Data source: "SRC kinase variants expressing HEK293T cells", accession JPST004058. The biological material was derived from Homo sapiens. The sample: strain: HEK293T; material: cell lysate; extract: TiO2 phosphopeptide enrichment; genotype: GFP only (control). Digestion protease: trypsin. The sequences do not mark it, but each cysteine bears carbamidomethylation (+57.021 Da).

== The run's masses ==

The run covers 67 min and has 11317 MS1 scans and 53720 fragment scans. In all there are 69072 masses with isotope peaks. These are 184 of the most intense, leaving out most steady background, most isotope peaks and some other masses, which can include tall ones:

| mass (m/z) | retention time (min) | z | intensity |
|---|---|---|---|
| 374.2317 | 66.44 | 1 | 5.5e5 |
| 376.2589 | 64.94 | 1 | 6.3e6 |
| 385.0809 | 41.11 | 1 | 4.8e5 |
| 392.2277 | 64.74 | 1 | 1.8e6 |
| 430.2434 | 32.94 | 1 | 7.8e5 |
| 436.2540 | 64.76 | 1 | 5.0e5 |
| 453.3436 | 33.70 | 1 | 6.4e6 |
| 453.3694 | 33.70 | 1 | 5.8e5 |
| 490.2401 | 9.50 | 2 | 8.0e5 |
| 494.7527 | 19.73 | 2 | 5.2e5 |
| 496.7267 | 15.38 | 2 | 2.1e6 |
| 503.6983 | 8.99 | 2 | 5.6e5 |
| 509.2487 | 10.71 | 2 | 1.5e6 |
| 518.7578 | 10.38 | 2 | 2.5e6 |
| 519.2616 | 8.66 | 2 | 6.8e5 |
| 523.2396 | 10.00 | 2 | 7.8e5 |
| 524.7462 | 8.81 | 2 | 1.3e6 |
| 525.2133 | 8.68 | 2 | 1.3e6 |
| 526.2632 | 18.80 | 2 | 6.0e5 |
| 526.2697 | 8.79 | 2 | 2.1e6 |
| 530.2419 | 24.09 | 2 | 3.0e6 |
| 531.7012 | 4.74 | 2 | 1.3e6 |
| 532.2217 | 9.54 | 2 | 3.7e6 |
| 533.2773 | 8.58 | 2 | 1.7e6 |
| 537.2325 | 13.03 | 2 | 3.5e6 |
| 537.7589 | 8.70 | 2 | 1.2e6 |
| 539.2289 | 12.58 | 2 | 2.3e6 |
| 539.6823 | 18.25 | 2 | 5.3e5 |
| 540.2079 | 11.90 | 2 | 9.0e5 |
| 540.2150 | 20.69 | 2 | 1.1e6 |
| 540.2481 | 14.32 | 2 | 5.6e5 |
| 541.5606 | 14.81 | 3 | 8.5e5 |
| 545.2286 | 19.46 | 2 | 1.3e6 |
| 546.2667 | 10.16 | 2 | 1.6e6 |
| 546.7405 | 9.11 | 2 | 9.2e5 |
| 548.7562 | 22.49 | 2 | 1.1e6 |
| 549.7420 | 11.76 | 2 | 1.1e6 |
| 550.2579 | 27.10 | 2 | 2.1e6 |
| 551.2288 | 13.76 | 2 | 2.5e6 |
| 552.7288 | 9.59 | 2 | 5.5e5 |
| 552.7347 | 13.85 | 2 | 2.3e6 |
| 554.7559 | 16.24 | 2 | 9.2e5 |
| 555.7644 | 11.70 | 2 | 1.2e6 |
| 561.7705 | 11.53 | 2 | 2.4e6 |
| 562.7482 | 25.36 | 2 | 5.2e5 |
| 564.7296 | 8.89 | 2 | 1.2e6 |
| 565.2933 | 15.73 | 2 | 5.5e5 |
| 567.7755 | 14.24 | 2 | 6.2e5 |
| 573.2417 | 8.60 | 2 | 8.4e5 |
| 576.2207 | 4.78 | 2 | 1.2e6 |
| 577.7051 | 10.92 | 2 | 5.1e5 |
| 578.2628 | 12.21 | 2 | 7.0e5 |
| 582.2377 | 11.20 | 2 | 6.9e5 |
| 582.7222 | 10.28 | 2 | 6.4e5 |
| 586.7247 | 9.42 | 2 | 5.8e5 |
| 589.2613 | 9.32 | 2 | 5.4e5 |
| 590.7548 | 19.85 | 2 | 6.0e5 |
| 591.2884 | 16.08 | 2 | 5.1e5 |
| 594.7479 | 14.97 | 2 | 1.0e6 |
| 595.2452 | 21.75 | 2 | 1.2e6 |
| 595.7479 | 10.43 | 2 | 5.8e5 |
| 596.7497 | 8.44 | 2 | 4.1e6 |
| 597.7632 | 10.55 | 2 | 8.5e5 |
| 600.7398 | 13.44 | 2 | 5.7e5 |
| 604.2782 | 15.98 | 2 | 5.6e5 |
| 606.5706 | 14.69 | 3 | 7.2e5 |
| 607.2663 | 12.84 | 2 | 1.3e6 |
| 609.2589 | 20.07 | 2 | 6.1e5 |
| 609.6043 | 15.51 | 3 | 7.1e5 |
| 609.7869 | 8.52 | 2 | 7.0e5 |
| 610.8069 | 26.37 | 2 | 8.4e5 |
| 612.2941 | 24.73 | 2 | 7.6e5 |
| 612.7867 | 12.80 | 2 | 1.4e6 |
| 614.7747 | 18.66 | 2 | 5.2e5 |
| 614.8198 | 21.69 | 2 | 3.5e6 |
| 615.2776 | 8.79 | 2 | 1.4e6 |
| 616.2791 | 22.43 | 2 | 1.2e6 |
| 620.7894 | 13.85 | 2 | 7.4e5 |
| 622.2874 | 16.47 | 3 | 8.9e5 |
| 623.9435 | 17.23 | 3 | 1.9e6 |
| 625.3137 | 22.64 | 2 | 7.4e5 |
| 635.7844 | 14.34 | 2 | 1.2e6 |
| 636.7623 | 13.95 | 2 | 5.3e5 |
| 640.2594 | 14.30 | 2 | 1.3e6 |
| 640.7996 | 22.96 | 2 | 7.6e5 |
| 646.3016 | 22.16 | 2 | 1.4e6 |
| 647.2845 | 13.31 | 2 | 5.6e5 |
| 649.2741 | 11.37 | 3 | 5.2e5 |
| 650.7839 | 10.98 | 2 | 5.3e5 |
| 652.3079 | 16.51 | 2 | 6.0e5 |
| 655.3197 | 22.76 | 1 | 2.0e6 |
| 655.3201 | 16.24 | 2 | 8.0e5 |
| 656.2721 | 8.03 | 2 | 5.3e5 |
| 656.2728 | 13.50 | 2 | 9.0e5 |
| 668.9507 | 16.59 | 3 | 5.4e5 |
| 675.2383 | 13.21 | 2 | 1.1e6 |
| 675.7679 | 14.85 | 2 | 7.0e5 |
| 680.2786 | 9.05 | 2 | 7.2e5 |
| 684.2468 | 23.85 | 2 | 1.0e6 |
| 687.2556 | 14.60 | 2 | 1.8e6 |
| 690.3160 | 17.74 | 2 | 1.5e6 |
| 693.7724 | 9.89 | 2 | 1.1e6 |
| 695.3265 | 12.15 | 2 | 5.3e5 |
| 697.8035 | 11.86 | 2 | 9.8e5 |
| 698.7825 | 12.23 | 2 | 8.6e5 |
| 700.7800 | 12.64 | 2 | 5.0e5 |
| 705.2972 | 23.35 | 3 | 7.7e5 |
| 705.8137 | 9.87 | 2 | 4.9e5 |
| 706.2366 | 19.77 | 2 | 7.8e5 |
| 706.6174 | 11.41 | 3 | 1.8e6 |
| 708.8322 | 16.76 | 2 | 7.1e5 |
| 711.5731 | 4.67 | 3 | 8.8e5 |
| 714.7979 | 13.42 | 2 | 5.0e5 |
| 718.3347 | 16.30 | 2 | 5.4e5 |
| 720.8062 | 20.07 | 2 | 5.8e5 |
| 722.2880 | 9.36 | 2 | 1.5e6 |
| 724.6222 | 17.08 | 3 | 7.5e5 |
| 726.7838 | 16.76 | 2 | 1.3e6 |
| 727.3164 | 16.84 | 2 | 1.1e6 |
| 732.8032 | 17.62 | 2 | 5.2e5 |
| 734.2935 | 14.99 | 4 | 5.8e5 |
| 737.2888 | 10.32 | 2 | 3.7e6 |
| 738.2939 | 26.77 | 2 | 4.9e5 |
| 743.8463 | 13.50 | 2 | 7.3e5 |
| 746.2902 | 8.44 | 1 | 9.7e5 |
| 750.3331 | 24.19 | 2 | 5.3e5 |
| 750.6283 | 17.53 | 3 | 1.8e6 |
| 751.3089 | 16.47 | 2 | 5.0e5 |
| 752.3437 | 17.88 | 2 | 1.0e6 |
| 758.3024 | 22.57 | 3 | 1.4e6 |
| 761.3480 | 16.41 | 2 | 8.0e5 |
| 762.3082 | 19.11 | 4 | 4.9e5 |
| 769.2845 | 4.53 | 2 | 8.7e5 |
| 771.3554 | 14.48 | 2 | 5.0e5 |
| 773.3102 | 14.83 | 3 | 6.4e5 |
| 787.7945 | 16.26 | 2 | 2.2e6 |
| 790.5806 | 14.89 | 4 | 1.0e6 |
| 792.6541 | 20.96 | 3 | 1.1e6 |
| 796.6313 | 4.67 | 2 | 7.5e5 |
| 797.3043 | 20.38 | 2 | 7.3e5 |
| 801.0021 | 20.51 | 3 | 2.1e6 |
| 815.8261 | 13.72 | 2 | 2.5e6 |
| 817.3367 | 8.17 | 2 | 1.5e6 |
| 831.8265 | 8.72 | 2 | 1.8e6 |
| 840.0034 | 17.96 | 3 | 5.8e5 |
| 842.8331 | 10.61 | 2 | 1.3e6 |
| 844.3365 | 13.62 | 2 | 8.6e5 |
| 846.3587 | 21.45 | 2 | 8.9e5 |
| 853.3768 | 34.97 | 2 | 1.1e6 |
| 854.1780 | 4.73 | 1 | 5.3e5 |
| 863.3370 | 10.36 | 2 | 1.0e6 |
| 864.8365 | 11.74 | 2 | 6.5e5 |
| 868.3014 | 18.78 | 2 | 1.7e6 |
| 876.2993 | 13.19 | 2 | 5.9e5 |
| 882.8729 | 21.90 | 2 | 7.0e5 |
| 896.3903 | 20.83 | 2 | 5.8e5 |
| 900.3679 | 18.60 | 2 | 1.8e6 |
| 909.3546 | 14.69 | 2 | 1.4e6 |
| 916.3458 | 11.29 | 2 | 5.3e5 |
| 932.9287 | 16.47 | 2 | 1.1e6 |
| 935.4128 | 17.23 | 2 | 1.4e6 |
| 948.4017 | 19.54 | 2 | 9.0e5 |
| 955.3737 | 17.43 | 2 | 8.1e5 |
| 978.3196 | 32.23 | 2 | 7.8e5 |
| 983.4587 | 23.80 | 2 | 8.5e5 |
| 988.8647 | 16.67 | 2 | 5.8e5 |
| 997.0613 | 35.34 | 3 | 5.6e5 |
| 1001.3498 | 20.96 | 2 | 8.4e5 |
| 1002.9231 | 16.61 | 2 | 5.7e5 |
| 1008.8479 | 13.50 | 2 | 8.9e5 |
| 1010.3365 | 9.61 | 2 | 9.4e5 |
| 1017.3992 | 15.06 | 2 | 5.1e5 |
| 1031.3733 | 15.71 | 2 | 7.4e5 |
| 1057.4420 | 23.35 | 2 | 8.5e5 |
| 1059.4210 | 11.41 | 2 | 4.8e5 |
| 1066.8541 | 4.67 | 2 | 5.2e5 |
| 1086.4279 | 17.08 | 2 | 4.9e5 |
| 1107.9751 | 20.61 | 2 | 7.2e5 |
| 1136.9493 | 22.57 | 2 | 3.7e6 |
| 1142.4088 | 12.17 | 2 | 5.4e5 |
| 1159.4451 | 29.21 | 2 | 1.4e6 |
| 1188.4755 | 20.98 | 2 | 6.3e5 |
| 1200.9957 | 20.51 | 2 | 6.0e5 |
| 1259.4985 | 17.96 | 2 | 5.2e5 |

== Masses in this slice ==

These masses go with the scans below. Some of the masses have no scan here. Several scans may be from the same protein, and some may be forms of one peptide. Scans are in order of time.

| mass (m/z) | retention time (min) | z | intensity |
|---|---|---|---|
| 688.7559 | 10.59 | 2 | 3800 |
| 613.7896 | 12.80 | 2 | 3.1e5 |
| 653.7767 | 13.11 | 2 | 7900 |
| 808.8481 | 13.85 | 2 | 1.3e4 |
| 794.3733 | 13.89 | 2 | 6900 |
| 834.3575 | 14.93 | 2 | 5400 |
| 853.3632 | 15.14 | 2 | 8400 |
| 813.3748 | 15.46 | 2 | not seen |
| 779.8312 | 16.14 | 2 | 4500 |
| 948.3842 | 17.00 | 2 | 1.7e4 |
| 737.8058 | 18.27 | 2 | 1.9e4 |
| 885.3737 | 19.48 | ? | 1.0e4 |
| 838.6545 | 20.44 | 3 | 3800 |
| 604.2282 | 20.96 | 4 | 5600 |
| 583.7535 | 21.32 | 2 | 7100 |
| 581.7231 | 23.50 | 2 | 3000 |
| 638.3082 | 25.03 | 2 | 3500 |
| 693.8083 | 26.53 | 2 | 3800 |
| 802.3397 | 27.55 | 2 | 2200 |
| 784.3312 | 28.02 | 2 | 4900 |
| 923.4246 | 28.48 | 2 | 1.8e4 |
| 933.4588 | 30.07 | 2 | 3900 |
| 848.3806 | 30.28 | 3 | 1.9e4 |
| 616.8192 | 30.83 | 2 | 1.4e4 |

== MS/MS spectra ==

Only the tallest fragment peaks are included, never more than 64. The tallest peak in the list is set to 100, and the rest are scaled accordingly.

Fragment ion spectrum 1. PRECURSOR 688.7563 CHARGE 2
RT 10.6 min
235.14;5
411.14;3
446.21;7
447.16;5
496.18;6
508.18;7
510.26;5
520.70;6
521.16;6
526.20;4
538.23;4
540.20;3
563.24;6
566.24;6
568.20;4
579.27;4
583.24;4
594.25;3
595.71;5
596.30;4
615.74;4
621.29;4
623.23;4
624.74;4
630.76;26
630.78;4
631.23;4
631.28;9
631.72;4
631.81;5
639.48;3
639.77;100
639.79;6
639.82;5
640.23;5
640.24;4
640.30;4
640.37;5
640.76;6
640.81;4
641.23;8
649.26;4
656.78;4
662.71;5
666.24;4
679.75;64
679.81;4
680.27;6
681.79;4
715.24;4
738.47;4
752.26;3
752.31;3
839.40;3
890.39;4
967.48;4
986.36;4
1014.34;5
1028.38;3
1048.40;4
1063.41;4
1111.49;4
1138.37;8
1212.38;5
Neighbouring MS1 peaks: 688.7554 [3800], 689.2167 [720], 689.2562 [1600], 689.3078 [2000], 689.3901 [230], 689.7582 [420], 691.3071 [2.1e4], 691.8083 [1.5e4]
Possible peptides: {"EGSDHSSS(+79.97)FESK": "40%", "EGSDHS(+79.97)SSFESK": "30%", "EGSDHSS(+79.97)SFESK": "15%", "EGSDHSSSFES(+79.97)K": "10%"}
The fragments leave the site open.
Protein: PHD finger protein 3 (PHF3, Q92576)
Peak assignments (first sequence): b5-H2O+ 508.18, y4+ 510.26, b5+ 526.20, y5-H3PO4+ 579.27, y10++ 595.71, precursor-H3PO4++ 639.77, precursor-H2O++ 679.75, y8-H3PO4+ 890.39, b9+ 1014.34, b11-H2O+ 1212.38

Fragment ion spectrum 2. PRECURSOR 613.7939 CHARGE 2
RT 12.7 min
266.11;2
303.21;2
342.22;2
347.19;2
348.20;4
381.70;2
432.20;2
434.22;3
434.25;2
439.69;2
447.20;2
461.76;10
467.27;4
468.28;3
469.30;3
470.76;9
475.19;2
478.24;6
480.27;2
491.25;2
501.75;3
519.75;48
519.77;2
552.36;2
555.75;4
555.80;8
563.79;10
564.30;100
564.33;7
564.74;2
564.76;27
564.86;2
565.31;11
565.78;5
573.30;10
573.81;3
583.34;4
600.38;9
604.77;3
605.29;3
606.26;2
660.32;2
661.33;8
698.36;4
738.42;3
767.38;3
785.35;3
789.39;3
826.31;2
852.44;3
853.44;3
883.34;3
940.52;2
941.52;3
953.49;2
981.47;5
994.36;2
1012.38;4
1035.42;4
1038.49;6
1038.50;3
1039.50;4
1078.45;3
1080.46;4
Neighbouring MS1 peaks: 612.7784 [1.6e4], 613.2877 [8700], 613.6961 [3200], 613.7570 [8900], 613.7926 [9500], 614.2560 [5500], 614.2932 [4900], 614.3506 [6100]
Possible peptides: {"STPSSS(+79.97)PSLRK": "95%"}
Protein: Protein Aster-A (GRAMD1A, Q96CP6)
Peak assignments: y2+ 303.21, y9-H3PO4++ 470.76, y9++ 519.75, y5+ 600.38, precursor-NH3++ 605.29, y6+ 767.38, y9-H3PO4+ 940.52, y9-H3PO4+ isotope 941.52, y9+ 1038.50, y9+ isotope 1039.50, b10+ 1080.46

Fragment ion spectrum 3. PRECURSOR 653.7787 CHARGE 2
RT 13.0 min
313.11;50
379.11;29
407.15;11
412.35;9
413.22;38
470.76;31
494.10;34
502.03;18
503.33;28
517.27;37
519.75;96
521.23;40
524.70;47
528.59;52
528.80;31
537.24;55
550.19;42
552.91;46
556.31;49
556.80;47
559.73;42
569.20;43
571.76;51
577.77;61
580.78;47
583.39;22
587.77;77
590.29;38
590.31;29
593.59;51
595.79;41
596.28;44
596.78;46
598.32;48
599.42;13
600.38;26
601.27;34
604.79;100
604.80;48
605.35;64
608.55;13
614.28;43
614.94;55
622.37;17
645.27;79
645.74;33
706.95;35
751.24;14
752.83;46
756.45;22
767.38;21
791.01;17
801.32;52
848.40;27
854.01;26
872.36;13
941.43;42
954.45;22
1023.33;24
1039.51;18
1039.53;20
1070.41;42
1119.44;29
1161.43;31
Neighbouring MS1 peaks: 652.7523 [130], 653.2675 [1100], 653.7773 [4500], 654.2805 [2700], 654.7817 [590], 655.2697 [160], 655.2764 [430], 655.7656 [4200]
Relative to scan 2, this peptide measures about 79.97 Da heavier. Shared peaks include that scan's y5+, y6+ and y9++.
Possible peptides: {"ST(+79.97)PSSS(+79.97)PSLRK": "55%", "S(+79.97)TPSSS(+79.97)PSLRK": "40%"}
The fragments leave the site open.
Protein: Protein Aster-A (GRAMD1A, Q96CP6)
Peak assignments (first sequence): y9-H3PO4++ 470.76, y4+ 503.33, y9++ 519.75, y5+ 600.38, precursor-H3PO4++ 604.79, precursor-NH3++ 645.27, y6+ 767.38, y8+ 941.43

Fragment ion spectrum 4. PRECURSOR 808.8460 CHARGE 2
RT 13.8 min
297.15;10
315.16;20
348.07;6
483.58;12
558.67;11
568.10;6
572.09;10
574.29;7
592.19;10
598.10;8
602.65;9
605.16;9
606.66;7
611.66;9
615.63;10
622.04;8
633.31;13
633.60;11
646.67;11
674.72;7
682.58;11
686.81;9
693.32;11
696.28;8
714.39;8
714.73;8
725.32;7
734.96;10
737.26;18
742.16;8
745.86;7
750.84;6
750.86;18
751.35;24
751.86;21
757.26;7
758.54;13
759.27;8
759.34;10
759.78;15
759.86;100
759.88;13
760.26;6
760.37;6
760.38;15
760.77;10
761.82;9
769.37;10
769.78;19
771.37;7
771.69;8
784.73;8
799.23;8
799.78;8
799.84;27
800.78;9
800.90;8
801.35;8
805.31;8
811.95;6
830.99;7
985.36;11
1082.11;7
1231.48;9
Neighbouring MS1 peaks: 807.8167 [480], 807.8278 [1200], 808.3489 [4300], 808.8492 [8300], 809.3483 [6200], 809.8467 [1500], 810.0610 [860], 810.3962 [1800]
Possible peptides: {"KADATSS(+79.97)QDSELER": "60%", "KADATS(+79.97)SQDSELER": "20%", "KADAT(+79.97)SSQDSELER": "5%"}
The fragments leave the site open.
Protein: Protein phosphatase EYA3 (EYA3, Q99504)
Peak assignments (first sequence): b3-H2O+ 297.15, b3+ 315.16, b6+ 574.29, y5+ 633.31, precursor-H3PO4++ 759.86, b8-H3PO4+ 771.37, precursor-H2O++ 799.84, y10+ 1231.48

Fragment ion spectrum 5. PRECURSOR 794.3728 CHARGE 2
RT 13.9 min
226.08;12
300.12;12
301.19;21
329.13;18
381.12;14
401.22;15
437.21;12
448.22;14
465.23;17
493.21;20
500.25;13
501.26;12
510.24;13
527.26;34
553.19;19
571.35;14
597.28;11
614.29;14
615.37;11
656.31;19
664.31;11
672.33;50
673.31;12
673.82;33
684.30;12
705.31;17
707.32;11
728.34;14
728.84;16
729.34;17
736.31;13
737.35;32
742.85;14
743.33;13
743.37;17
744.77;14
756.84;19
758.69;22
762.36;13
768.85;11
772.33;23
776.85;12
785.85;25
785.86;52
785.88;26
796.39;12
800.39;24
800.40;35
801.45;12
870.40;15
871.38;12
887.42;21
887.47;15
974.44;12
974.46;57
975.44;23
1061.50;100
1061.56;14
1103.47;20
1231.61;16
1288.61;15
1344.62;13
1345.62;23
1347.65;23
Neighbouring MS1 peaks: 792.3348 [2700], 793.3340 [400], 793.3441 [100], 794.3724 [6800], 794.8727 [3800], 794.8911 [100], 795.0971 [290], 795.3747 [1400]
Possible peptides: {"NQGGGLSSSGAGEGQGPK": "99%"}
Protein: Bifunctional glutamate/proline--tRNA ligase (EPRS1, P07814)
Peak assignments: b2-NH3+ 226.08, y3+ 301.19, b6-NH3+ 510.24, b6+ 527.26, b7+ 614.29, y16-H2O++ 664.31, y7+ 672.33, y16++ 673.31, b8-NH3+ 684.30, y17-H2O++ 728.34, y17-NH3++ 728.84, y17-NH3++ isotope 729.34, y17++ 737.35, y8+ 743.37, precursor-NH3++ 785.85, y9+ 800.39, y10-NH3+ 870.40, y10+ 887.42, y11+ 974.46, y12+ 1061.50, y14+ 1231.61, y15+ 1288.61, y16+ 1345.62

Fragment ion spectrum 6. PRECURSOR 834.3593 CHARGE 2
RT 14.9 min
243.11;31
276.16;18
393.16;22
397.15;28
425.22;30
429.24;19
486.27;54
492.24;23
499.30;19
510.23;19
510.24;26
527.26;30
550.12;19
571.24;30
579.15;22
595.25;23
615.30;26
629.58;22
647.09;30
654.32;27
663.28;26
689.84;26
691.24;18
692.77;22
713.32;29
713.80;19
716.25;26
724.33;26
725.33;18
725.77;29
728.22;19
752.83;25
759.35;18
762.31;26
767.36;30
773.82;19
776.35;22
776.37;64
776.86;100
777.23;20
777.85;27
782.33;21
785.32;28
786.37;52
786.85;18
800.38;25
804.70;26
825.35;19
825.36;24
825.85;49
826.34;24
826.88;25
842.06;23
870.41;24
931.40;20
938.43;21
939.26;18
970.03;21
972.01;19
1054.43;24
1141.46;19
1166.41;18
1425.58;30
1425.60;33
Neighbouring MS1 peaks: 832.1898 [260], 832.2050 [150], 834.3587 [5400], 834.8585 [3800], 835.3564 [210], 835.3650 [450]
Possible peptides: {"NQGGGLSSS(+79.97)GAGEGQGPK": "50%", "NQGGGLSS(+79.97)SGAGEGQGPK": "35%"}
The fragments leave the site open.
Protein: Bifunctional glutamate/proline--tRNA ligase (EPRS1, P07814)
Peak assignments (first sequence): b2+ 243.11, b5-NH3+ 397.15, y4+ 429.24, y5+ 486.27, b6-NH3+ 510.23, b6+ 527.26, y6+ 615.30, y7-H2O+ 654.32, y16++ 713.32, y9+ 800.38, precursor-H2O++ 825.35, precursor-NH3++ 825.85, y11+ 1054.43, y12+ 1141.46, y16+ 1425.60

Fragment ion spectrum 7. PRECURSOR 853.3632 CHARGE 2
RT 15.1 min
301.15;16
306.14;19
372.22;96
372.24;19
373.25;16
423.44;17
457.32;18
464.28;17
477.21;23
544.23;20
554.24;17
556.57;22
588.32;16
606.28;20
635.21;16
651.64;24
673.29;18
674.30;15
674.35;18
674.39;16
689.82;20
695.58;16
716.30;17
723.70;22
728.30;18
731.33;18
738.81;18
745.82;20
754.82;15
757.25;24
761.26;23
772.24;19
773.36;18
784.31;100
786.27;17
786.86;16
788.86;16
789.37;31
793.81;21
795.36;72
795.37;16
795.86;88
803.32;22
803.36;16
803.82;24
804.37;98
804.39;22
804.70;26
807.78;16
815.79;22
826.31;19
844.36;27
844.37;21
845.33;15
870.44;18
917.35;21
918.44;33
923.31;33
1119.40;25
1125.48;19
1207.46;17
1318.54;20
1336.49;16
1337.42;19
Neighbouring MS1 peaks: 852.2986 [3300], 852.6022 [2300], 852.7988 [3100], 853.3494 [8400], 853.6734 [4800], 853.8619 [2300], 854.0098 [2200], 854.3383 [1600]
Possible peptides: {"TQASSS(+79.97)FQDSSQPAGK": "65%", "TQASS(+79.97)SFQDSSQPAGK": "25%", "TQAS(+79.97)SSFQDSSQPAGK": "5%"}
The fragments leave the site open.
Protein: 28S rRNA (cytosine(4447)-C(5))-methyltransferase (NOP2, P46087)
Peak assignments (first sequence): b3+ 301.15, y4+ 372.22, b6-H3PO4+ 544.23, y7+ 674.35, y14-H3PO4++ 689.82, y14++ 738.81, b7-NH3+ 772.24, y8+ 789.37, precursor-H3PO4++ 804.37, precursor-H2O++ 844.36, b8+ 917.35, b10+ 1119.40, y12+ 1318.54

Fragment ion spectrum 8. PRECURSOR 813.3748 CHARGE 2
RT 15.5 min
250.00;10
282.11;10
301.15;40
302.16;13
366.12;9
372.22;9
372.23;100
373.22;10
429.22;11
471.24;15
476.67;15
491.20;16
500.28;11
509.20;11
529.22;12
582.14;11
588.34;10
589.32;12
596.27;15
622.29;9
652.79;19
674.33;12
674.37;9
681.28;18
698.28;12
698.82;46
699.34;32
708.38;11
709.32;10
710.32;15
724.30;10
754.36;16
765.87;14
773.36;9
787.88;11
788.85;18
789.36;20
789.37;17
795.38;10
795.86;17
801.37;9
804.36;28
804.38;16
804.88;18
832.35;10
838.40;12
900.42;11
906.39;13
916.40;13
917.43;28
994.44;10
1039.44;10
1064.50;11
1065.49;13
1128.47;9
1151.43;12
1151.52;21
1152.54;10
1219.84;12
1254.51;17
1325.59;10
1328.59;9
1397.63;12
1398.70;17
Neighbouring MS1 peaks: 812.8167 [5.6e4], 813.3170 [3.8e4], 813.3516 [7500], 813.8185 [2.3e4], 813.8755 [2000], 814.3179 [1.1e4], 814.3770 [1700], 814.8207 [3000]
Possible peptides: {"TQASSSFQDSSQPAGK": "99%"}
Protein: 28S rRNA (cytosine(4447)-C(5))-methyltransferase (NOP2, P46087)
Peak assignments: b3+ 301.15, y4+ 372.23, y5+ 500.28, y14++ 698.82, b7+ 709.32, y8+ 789.37, precursor-H2O++ 804.36, y9-NH3+ 900.42, y9+ 917.43, b10+ 1039.44, y10+ 1064.50, y11+ 1151.52, b12+ 1254.51, y13+ 1325.59

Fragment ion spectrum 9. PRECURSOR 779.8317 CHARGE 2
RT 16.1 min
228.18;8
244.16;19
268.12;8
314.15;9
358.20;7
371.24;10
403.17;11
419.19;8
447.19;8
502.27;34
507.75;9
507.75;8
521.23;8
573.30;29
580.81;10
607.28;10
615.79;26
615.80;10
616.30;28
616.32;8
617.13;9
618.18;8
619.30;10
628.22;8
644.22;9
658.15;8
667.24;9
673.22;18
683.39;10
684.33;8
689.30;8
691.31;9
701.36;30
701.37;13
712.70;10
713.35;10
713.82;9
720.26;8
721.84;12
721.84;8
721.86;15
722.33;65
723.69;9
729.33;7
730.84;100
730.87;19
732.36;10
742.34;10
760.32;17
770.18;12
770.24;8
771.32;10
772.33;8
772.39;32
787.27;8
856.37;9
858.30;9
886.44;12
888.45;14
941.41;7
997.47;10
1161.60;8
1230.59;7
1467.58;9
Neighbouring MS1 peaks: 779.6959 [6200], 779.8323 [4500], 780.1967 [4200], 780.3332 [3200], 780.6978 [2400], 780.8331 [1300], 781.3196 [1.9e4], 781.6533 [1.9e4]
Possible peptides: {"TES(+79.97)FQNAQAGSNPK": "95%"}
Protein: A-kinase anchor protein 1, mitochondrial (AKAP1, Q92667)
Peak assignments: y2+ 244.16, internal-QNA 314.15, b4-H3PO4+ 447.19, y5+ 502.27, y10++ 507.75, y6+ 573.30, y12-H3PO4++ 615.79, y12-H3PO4++ isotope 616.30, b5+ 673.22, y7-NH3+ 684.33, b6-H3PO4+ 689.30, y7+ 701.36, precursor-H3PO4++ 730.84, b7-H3PO4+ 760.32, b6-NH3+ 770.24, precursor-NH3++ 771.32, y8+ 772.39, b6+ 787.27, b7+ 858.30, y9+ 886.44, y10-NH3+ 997.47, y12-H3PO4+ 1230.59

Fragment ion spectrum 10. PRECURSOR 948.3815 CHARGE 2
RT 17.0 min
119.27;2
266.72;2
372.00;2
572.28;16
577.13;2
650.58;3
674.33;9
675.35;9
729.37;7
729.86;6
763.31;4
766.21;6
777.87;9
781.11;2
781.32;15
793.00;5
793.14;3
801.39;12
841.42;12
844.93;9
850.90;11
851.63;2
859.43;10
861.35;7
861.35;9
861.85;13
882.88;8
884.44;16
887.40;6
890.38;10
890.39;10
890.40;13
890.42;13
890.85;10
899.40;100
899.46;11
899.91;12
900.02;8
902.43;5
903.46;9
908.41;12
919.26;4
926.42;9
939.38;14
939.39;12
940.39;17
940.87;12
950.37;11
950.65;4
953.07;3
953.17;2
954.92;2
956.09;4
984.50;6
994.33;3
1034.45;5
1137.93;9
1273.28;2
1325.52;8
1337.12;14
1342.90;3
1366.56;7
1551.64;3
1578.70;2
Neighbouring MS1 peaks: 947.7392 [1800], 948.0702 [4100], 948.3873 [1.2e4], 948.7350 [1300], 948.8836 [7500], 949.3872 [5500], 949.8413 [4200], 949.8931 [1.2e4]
Possible peptides: {"SSS(+79.97)TRS(+79.97)IDTQTPGGADR": "30%", "SSST(+79.97)RS(+79.97)IDTQTPGGADR": "15%", "S(+79.97)SSTRS(+79.97)IDTQTPGGADR": "10%", "SSS(+79.97)T(+79.97)RSIDTQTPGGADR": "10%"}
The fragments leave the site open.
Protein: Protein FAM117B (FAM117B, Q6P1L5), if the peptide is right
Peak assignments (first sequence): y6+ 572.28, b6+ 766.21, b7-H3PO4+ 781.32, y8+ 801.39, y15++ 861.35, y15++ isotope 861.85, y9-H2O+ 884.44, precursor-H3PO4++ 899.40, y9+ 902.43, precursor-H2O++ 939.38, b8+ 994.33

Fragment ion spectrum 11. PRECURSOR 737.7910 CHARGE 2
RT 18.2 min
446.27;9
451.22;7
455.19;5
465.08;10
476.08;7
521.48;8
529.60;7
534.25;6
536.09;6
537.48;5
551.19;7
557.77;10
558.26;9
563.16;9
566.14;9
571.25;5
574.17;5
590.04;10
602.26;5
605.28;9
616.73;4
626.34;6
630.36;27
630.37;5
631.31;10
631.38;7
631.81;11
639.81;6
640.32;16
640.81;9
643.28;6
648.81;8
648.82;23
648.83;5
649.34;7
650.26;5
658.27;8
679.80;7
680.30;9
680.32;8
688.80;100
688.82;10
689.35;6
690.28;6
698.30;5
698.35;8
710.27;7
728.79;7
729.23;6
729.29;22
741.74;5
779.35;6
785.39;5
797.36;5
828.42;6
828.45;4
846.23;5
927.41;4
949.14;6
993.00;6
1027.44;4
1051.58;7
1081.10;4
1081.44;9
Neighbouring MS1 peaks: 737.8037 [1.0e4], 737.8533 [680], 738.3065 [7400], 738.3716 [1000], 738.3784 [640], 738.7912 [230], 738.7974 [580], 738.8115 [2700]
Possible peptides: {"(-17.03)-QGS(+79.97)GRES(+79.97)PSLASR": "85%"}
Protein: Ataxin-2-like protein (ATXN2L, Q8WWM7)
Peak assignments: y4+ 446.27, y8-NH3++ 455.19, y6+ 630.36, precursor-H3PO4++ 688.80, precursor-H2O++ 728.79, precursor-NH3++ 729.29, y7-H2O+ 779.35, y7+ 797.36, y8-H3PO4+ 828.42

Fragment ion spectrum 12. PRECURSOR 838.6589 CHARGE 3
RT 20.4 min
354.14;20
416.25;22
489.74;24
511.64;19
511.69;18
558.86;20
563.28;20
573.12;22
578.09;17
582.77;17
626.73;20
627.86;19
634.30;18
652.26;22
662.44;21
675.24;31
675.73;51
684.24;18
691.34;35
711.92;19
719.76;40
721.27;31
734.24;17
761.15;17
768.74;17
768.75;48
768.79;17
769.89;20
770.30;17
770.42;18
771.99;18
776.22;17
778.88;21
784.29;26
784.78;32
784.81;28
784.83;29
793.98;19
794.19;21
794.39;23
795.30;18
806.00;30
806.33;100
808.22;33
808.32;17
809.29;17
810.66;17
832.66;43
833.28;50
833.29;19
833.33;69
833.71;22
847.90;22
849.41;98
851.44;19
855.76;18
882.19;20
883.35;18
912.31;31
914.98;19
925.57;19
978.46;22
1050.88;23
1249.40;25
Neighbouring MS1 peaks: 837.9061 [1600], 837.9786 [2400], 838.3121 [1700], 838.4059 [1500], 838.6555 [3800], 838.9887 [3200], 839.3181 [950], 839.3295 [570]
Possible peptides: {"RAS(+79.97)WASEN(+0.98)GET(+79.97)DAEGTQM(+15.99)TPAK": "65%"}
Protein: General transcription factor 3C polypeptide 1 (GTF3C1, Q12789), if the peptide is right
Peak assignments: y4+ 416.25, y9++ 489.74, b9-H2O++ 511.69, y5+ 563.28, y11++ 582.77, b11-H3PO4++ 626.73, b5+ 652.26, b11++ 675.73, b12-H3PO4++ 684.24, y6+ 691.34, b13-H3PO4++ 719.76, b6-H2O+ 721.27, b13++ 768.75, b14-H3PO4++ 784.29, precursor-H3PO4+++ 806.00, precursor-H2O+++ 832.66, b14++ 833.28, y8+ 849.41, b16++ 912.31, y9+ 978.46

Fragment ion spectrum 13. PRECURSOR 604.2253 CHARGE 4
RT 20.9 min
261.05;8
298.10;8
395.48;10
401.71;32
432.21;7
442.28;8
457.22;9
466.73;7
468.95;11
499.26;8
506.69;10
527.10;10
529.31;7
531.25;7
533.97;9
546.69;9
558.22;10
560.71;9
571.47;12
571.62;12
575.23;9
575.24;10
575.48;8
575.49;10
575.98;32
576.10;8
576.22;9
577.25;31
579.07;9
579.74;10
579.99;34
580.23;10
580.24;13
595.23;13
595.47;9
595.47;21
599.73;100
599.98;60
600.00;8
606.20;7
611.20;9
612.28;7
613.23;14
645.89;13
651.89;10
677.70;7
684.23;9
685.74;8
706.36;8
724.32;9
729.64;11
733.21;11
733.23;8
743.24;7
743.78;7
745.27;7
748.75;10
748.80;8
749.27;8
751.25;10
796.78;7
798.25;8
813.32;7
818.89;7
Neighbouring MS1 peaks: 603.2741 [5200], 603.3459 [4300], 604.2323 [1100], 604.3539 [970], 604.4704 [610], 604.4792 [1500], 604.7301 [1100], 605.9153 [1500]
Possible peptides: unidentified

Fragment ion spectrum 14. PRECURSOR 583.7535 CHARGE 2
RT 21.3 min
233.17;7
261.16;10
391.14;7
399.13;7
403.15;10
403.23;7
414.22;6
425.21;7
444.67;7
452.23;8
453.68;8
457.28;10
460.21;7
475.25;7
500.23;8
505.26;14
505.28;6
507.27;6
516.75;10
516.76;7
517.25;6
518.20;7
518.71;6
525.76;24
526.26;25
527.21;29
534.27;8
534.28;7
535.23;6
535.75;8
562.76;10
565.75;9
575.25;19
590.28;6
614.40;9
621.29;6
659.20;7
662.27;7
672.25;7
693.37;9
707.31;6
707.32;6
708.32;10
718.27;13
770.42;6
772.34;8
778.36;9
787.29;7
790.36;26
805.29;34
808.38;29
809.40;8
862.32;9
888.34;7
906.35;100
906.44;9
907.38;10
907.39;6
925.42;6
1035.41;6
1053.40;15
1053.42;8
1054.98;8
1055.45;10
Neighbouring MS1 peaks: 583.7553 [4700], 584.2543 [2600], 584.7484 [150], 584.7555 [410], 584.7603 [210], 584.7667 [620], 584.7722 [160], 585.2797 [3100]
Possible peptides: {"LFTSDSS(+79.97)TTK": "35%", "LFTSDS(+79.97)STTK": "25%", "LFTSDSSTT(+79.97)K": "20%", "LFTSDSST(+79.97)TK": "15%"}
The fragments leave the site open.
Protein: Cell division cycle protein 27 homolog (CDC27, P30260)
Peak assignments (first sequence): a2+ 233.17, b2+ 261.16, y7++ 403.15, y8-H2O++ 444.67, y8++ 453.68, y5-H3PO4+ 505.26, y9-H2O++ 518.20, y9++ 527.21, precursor-NH3++ 575.25, y7-H3PO4+ 707.32, y6+ 718.27, y7-H2O+ 787.29, y7+ 805.29, y8-H3PO4+ 808.38, y8-H2O+ 888.34, y8+ 906.35, y9-H2O+ 1035.41, y9+ 1053.42

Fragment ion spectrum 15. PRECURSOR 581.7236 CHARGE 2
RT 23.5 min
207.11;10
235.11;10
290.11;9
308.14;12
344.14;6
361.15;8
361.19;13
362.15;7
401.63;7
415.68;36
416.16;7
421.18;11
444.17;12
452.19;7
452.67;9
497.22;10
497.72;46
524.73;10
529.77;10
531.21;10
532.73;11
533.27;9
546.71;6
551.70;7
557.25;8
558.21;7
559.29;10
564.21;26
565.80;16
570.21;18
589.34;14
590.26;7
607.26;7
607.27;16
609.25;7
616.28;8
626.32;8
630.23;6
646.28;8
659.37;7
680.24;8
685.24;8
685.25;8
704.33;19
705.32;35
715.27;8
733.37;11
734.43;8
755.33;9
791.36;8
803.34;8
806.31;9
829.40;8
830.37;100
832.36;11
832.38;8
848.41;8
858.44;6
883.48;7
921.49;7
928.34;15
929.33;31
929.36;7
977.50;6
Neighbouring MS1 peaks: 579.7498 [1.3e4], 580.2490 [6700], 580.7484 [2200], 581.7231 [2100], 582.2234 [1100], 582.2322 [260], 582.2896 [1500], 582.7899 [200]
Possible peptides: {"AYGS(+79.97)PWCNK": "99%"}
Protein: CCR4-NOT transcription complex subunit 1 (CNOT1, A5YKK6)
Peak assignments: a2+ 207.11, b2+ 235.11, y5-NH3++ 344.14, y7-H3PO4++ 415.68, y3+ 421.18, internal-PWC 444.17, precursor-H3PO4++ 532.73, internal-PWCN 558.21, y4+ 607.26, y7+ 928.34

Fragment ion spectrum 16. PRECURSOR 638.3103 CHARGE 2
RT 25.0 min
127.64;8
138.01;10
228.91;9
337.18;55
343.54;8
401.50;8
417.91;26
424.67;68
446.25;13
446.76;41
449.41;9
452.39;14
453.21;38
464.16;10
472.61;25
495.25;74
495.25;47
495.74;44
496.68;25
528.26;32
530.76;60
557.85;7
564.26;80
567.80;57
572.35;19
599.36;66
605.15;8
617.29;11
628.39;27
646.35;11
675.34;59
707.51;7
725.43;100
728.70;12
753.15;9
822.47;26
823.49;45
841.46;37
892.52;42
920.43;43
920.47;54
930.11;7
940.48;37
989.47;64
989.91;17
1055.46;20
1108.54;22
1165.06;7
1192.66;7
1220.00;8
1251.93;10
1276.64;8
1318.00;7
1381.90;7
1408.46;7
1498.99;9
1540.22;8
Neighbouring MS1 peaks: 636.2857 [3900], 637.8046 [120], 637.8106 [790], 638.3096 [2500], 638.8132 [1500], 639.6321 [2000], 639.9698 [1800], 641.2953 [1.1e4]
Possible peptides: {"NTAPS(+79.97)PGPSVIR": "90%"}
Protein: Pleckstrin homology domain-containing family G member 2 (PLEKHG2, Q9H7P9)
Peak assignments: y9-H3PO4++ 446.25, b5-H3PO4+ 453.21, y9++ 495.25, y10++ 530.76, y6+ 628.39, y7+ 725.43, y9+ 989.47

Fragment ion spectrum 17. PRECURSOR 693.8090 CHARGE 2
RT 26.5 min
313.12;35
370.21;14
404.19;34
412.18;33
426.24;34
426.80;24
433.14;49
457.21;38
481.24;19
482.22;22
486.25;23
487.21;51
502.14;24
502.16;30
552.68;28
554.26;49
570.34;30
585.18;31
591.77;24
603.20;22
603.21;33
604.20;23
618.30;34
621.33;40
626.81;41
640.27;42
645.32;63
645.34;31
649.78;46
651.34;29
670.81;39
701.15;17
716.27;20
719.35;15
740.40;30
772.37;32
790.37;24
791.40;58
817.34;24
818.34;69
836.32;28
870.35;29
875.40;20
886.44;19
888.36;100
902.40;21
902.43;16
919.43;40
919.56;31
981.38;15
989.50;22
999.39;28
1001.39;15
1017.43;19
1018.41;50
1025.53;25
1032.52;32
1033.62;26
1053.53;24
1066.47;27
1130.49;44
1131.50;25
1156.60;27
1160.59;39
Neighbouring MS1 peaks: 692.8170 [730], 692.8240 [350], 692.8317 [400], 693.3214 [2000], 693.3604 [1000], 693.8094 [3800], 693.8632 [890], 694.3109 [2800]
Possible peptides: {"AGQLEATLTS(+79.97)CR": "90%", "AGQLEATLT(+79.97)SCR": "5%"}
The fragments leave the site open.
Protein: Protein Hook homolog 2 (HOOK2, Q96ED9)
Peak assignments (first sequence): b4+ 370.21, b5-H2O+ 481.24, b5-NH3+ 482.22, y3+ 502.14, y4-H2O+ 585.18, y4+ 603.20, y5-H3PO4+ 618.30, y11-NH3++ 649.78, y5+ 716.27, y6-H3PO4+ 719.35, y7-H3PO4+ 790.37, y6+ 817.34, y7-H2O+ 870.35, y7+ 888.36, y8-H3PO4+ 919.43, y8-H2O+ 999.39, y9-H3PO4+ 1032.52, y9+ 1130.49, y10-H3PO4+ 1160.59

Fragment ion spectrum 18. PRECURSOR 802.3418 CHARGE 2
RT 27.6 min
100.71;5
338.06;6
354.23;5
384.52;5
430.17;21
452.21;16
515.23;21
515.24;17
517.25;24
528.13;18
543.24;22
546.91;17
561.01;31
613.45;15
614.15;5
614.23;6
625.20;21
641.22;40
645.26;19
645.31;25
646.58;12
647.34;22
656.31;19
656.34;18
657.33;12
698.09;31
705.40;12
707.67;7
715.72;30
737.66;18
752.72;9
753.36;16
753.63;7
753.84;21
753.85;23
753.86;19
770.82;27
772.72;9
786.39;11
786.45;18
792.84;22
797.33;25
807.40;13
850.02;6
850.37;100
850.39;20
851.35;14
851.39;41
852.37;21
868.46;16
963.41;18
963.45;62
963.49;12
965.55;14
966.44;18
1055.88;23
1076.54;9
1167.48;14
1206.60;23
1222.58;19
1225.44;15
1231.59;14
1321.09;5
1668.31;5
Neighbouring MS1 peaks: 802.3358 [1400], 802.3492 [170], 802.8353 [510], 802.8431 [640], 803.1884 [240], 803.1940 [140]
Possible peptides: {"SESS(+79.97)GILPNTTDM(+15.99)R": "40%", "S(+79.97)ESSGILPNTTDM(+15.99)R": "30%", "SES(+79.97)SGILPNTTDM(+15.99)R": "15%"}
The fragments leave the site open.
Protein: A-kinase anchor protein 1, mitochondrial (AKAP1, Q92667)
Peak assignments (first sequence): b5+ 528.13, b6-H3PO4+ 543.24, b6+ 641.22, y12-H3PO4++ 645.31, b7-H3PO4+ 656.31, precursor-H3PO4++ 753.36, y7+ 850.37, b8+ 851.35, y8+ 963.45, y9+ 1076.54, b11+ 1167.48

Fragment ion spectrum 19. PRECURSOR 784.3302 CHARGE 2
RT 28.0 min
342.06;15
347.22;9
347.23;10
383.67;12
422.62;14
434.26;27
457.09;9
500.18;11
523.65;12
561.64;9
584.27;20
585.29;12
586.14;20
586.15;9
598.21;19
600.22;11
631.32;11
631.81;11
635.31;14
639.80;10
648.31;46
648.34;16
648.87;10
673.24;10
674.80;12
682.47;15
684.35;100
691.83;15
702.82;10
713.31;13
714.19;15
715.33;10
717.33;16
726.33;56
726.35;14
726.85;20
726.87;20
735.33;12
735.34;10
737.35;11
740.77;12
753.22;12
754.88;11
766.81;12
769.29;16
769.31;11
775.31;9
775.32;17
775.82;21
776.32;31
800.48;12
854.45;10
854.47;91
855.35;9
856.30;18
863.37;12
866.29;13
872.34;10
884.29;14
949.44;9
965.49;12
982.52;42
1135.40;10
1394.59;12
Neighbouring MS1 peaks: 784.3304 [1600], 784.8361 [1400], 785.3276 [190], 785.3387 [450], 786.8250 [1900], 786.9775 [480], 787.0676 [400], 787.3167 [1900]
Possible peptides: {"SSS(+79.97)DEQGLSYSSLK": "85%", "SS(+79.97)SDEQGLSYSSLK": "10%"}
The fragments leave the site open.
Protein: Interleukin-1 receptor accessory protein (IL1RAP, Q9NPH3)
Peak assignments (first sequence): b3+ 342.06, y3+ 347.23, y4+ 434.26, b4+ 457.09, b5+ 586.14, y12-H3PO4++ 648.31, b7-H3PO4+ 673.24, y6+ 684.35, y13-H3PO4++ 691.83, b6+ 714.19, precursor-H3PO4++ 735.34, b7-H2O+ 753.22, precursor-H2O++ 775.32, precursor-NH3++ 775.82, precursor-NH3++ isotope 776.32, y8+ 854.47, a8+ 856.30, b8-H2O+ 866.29, b8+ 884.29, y9-NH3+ 965.49, y9+ 982.52

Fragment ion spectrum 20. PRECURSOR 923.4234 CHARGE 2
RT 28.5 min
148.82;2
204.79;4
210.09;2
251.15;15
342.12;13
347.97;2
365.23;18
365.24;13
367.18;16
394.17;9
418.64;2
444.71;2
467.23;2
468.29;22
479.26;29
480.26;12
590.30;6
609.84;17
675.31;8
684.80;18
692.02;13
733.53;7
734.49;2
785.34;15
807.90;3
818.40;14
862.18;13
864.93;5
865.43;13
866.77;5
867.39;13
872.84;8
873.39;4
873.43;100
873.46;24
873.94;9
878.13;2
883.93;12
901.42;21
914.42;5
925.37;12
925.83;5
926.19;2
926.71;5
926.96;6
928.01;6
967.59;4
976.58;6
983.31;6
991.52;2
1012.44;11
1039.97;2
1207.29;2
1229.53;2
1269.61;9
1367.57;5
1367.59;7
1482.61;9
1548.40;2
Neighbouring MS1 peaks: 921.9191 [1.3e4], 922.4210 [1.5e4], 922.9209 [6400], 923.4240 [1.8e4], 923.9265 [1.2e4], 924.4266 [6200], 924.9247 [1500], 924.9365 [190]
Possible peptides: {"IHIDPEIQDGS(+79.97)PTTSR": "30%", "IHIDPEIQDGSPTTS(+79.97)R": "15%", "IHIDPEIQDGSPTT(+79.97)SR": "10%", "IHIDPEIQDGSPT(+79.97)TSR": "5%"}
The fragments leave the site open.
Protein: PDZ and LIM domain protein 4 (PDLIM4, P50479), if the peptide is right
Peak assignments (first sequence): b2+ 251.15, b4+ 479.26, precursor-H2O++ 914.42, y12-H3PO4+ 1269.61, y12+ 1367.59, y13+ 1482.61

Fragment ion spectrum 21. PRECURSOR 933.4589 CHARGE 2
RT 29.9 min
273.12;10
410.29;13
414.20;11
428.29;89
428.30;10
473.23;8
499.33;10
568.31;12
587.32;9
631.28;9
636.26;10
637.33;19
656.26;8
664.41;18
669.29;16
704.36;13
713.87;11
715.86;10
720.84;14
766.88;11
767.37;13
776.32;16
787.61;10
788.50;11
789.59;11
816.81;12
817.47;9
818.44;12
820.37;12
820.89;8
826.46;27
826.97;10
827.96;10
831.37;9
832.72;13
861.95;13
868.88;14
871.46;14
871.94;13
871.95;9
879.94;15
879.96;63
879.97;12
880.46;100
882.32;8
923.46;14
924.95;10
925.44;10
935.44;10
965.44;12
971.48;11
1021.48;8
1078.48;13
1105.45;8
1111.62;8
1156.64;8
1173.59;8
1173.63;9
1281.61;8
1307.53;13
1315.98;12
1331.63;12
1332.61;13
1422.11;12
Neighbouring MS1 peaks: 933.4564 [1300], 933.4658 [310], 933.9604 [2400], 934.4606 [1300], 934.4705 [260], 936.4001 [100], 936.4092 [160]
Possible peptides: {"NAAGAISKPS(+79.97)DSTGPITAK": "25%", "GASGISGRRSTAGDGSSWR via the M+1 peak": "10%", "NAAGAISKPSDS(+79.97)TGPITAK": "10%", "NAAGAISKPSDST(+79.97)GPITAK": "10%"}
Protein: Titin (TTN, Q8WZ42), if the peptide is right
Peak assignments (first sequence): b14++ 669.29, y9-H2O+ 871.46, precursor-NH3++ 924.95, y12+ 1281.61

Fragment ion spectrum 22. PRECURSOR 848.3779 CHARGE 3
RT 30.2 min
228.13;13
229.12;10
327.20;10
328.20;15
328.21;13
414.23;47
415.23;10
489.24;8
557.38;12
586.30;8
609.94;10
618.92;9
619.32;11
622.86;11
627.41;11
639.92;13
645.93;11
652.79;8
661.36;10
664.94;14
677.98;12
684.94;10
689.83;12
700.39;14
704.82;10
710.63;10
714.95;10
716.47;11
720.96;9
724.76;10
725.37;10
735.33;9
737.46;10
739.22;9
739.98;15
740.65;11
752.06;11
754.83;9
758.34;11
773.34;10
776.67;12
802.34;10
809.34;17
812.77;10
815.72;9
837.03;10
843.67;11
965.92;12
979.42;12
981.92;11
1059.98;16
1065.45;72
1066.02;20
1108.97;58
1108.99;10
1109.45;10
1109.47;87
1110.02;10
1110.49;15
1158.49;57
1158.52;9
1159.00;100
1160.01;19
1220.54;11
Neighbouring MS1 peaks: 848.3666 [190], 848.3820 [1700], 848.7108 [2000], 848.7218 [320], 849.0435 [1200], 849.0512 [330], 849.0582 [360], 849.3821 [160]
Possible peptides: {"NLVSPAY(+79.97)CTQESREEIPGGEAR": "50%", "NLVSPAYCTQES(+79.97)REEIPGGEAR": "5%"}
The fragments leave the site open.
Protein: Gamma-taxilin (TXLNG, Q9NUQ3), if the peptide is right
Peak assignments (first sequence): b2+ 228.13, b3+ 327.20, b4+ 414.23, y5+ 489.24, y6+ 586.30, precursor-H3PO4+++ 815.72, b16++ 979.42, y18++ 1065.45, y19++ 1108.97, y19++ isotope 1109.47, y20++ 1158.49, y20++ isotope 1159.00

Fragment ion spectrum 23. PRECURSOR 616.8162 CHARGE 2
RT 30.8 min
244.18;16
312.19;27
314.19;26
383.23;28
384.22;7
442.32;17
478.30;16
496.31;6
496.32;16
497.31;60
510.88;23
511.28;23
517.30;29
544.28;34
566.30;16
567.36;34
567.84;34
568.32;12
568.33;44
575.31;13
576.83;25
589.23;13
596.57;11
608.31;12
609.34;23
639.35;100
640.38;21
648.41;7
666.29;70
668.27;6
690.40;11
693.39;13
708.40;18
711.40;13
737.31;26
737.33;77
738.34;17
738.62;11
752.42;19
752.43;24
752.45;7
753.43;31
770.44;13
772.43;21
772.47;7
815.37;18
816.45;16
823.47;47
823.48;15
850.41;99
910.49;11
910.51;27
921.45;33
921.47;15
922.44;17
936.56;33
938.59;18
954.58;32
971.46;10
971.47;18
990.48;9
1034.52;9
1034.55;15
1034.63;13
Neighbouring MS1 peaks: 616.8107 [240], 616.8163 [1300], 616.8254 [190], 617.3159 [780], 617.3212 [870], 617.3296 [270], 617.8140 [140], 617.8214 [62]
Possible peptides: {"TPLALAGSPT(+79.97)PK": "80%", "TPLALAGS(+79.97)PTPK": "20%"}
The fragments leave the site open.
Protein: Protein Wiz (WIZ, O95785)
Peak assignments (first sequence): b3+ 312.19, b4+ 383.23, b5-H2O+ 478.30, b5+ 496.32, y5-H3PO4+ 511.28, y11-H3PO4++ 517.30, y11++ 566.30, precursor-H3PO4++ 567.84, y6-H3PO4+ 568.32, precursor-H3PO4++ isotope 568.33, precursor-NH3++ 608.31, y7-H3PO4+ 639.35, y6+ 666.29, b8-H2O+ 693.39, b8+ 711.40, y7+ 737.33, y8-H3PO4+ 752.43, y9-H3PO4+ 823.47, y8+ 850.41, y9+ 921.45, y10-H3PO4+ 936.56, b10-H2O+ 971.46, y10+ 1034.52

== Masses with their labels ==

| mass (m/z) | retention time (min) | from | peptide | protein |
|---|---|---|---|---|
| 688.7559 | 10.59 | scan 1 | EGSDHSSS(+79.97)FESK (site uncertain) | PHF3 |
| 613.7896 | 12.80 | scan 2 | STPSSS(+79.97)PSLRK | GRAMD1A |
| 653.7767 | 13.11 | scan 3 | ST(+79.97)PSSS(+79.97)PSLRK (site uncertain) | GRAMD1A |
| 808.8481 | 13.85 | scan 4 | KADATSS(+79.97)QDSELER (site uncertain) | EYA3 |
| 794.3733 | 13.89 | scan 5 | NQGGGLSSSGAGEGQGPK | EPRS1 |
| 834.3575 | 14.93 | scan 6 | NQGGGLSSS(+79.97)GAGEGQGPK (site uncertain) | EPRS1 |
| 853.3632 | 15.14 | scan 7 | TQASSS(+79.97)FQDSSQPAGK (site uncertain) | NOP2 |
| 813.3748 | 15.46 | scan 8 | TQASSSFQDSSQPAGK | NOP2 |
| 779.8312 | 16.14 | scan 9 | TES(+79.97)FQNAQAGSNPK | AKAP1 |
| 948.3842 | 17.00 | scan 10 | SSS(+79.97)TRS(+79.97)IDTQTPGGADR (only a guess) | FAM117B, if the peptide is right |
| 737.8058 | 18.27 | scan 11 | (-17.03)-QGS(+79.97)GRES(+79.97)PSLASR | ATXN2L |
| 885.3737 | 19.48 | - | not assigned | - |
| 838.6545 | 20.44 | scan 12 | RAS(+79.97)WASEN(+0.98)GET(+79.97)DAEGTQM(+15.99)TPAK (uncertain) | GTF3C1, if the peptide is right |
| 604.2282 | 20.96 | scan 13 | not assigned | - |
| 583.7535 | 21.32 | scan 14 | LFTSDSS(+79.97)TTK (site uncertain) | CDC27 |
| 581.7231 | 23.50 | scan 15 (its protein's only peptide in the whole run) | AYGS(+79.97)PWCNK | CNOT1 (rests on one peptide) |
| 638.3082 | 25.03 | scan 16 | NTAPS(+79.97)PGPSVIR | PLEKHG2 |
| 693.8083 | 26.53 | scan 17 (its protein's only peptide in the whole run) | AGQLEATLTS(+79.97)CR (site uncertain) | HOOK2 (rests on one peptide) |
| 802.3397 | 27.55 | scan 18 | SESS(+79.97)GILPNTTDM(+15.99)R (site uncertain) | AKAP1 |
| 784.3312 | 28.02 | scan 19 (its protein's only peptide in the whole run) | SSS(+79.97)DEQGLSYSSLK (site uncertain) | IL1RAP (rests on one peptide) |
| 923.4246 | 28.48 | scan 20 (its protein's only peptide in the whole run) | IHIDPEIQDGS(+79.97)PTTSR (only a guess) | PDLIM4, if the peptide is right (rests on one peptide) |
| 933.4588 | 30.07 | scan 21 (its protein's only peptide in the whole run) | NAAGAISKPS(+79.97)DSTGPITAK (only a guess) | TTN, if the peptide is right (rests on one peptide) |
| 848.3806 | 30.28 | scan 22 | NLVSPAY(+79.97)CTQESREEIPGGEAR (uncertain) | TXLNG, if the peptide is right |
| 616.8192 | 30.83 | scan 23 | TPLALAGSPT(+79.97)PK (site uncertain) | WIZ |

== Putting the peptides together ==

- Scans 9 and 18: 2 peptides of A-kinase anchor protein 1, mitochondrial (AKAP1, Q92667). These scans cover residues 105-118 and 590-603 of its 903 residues.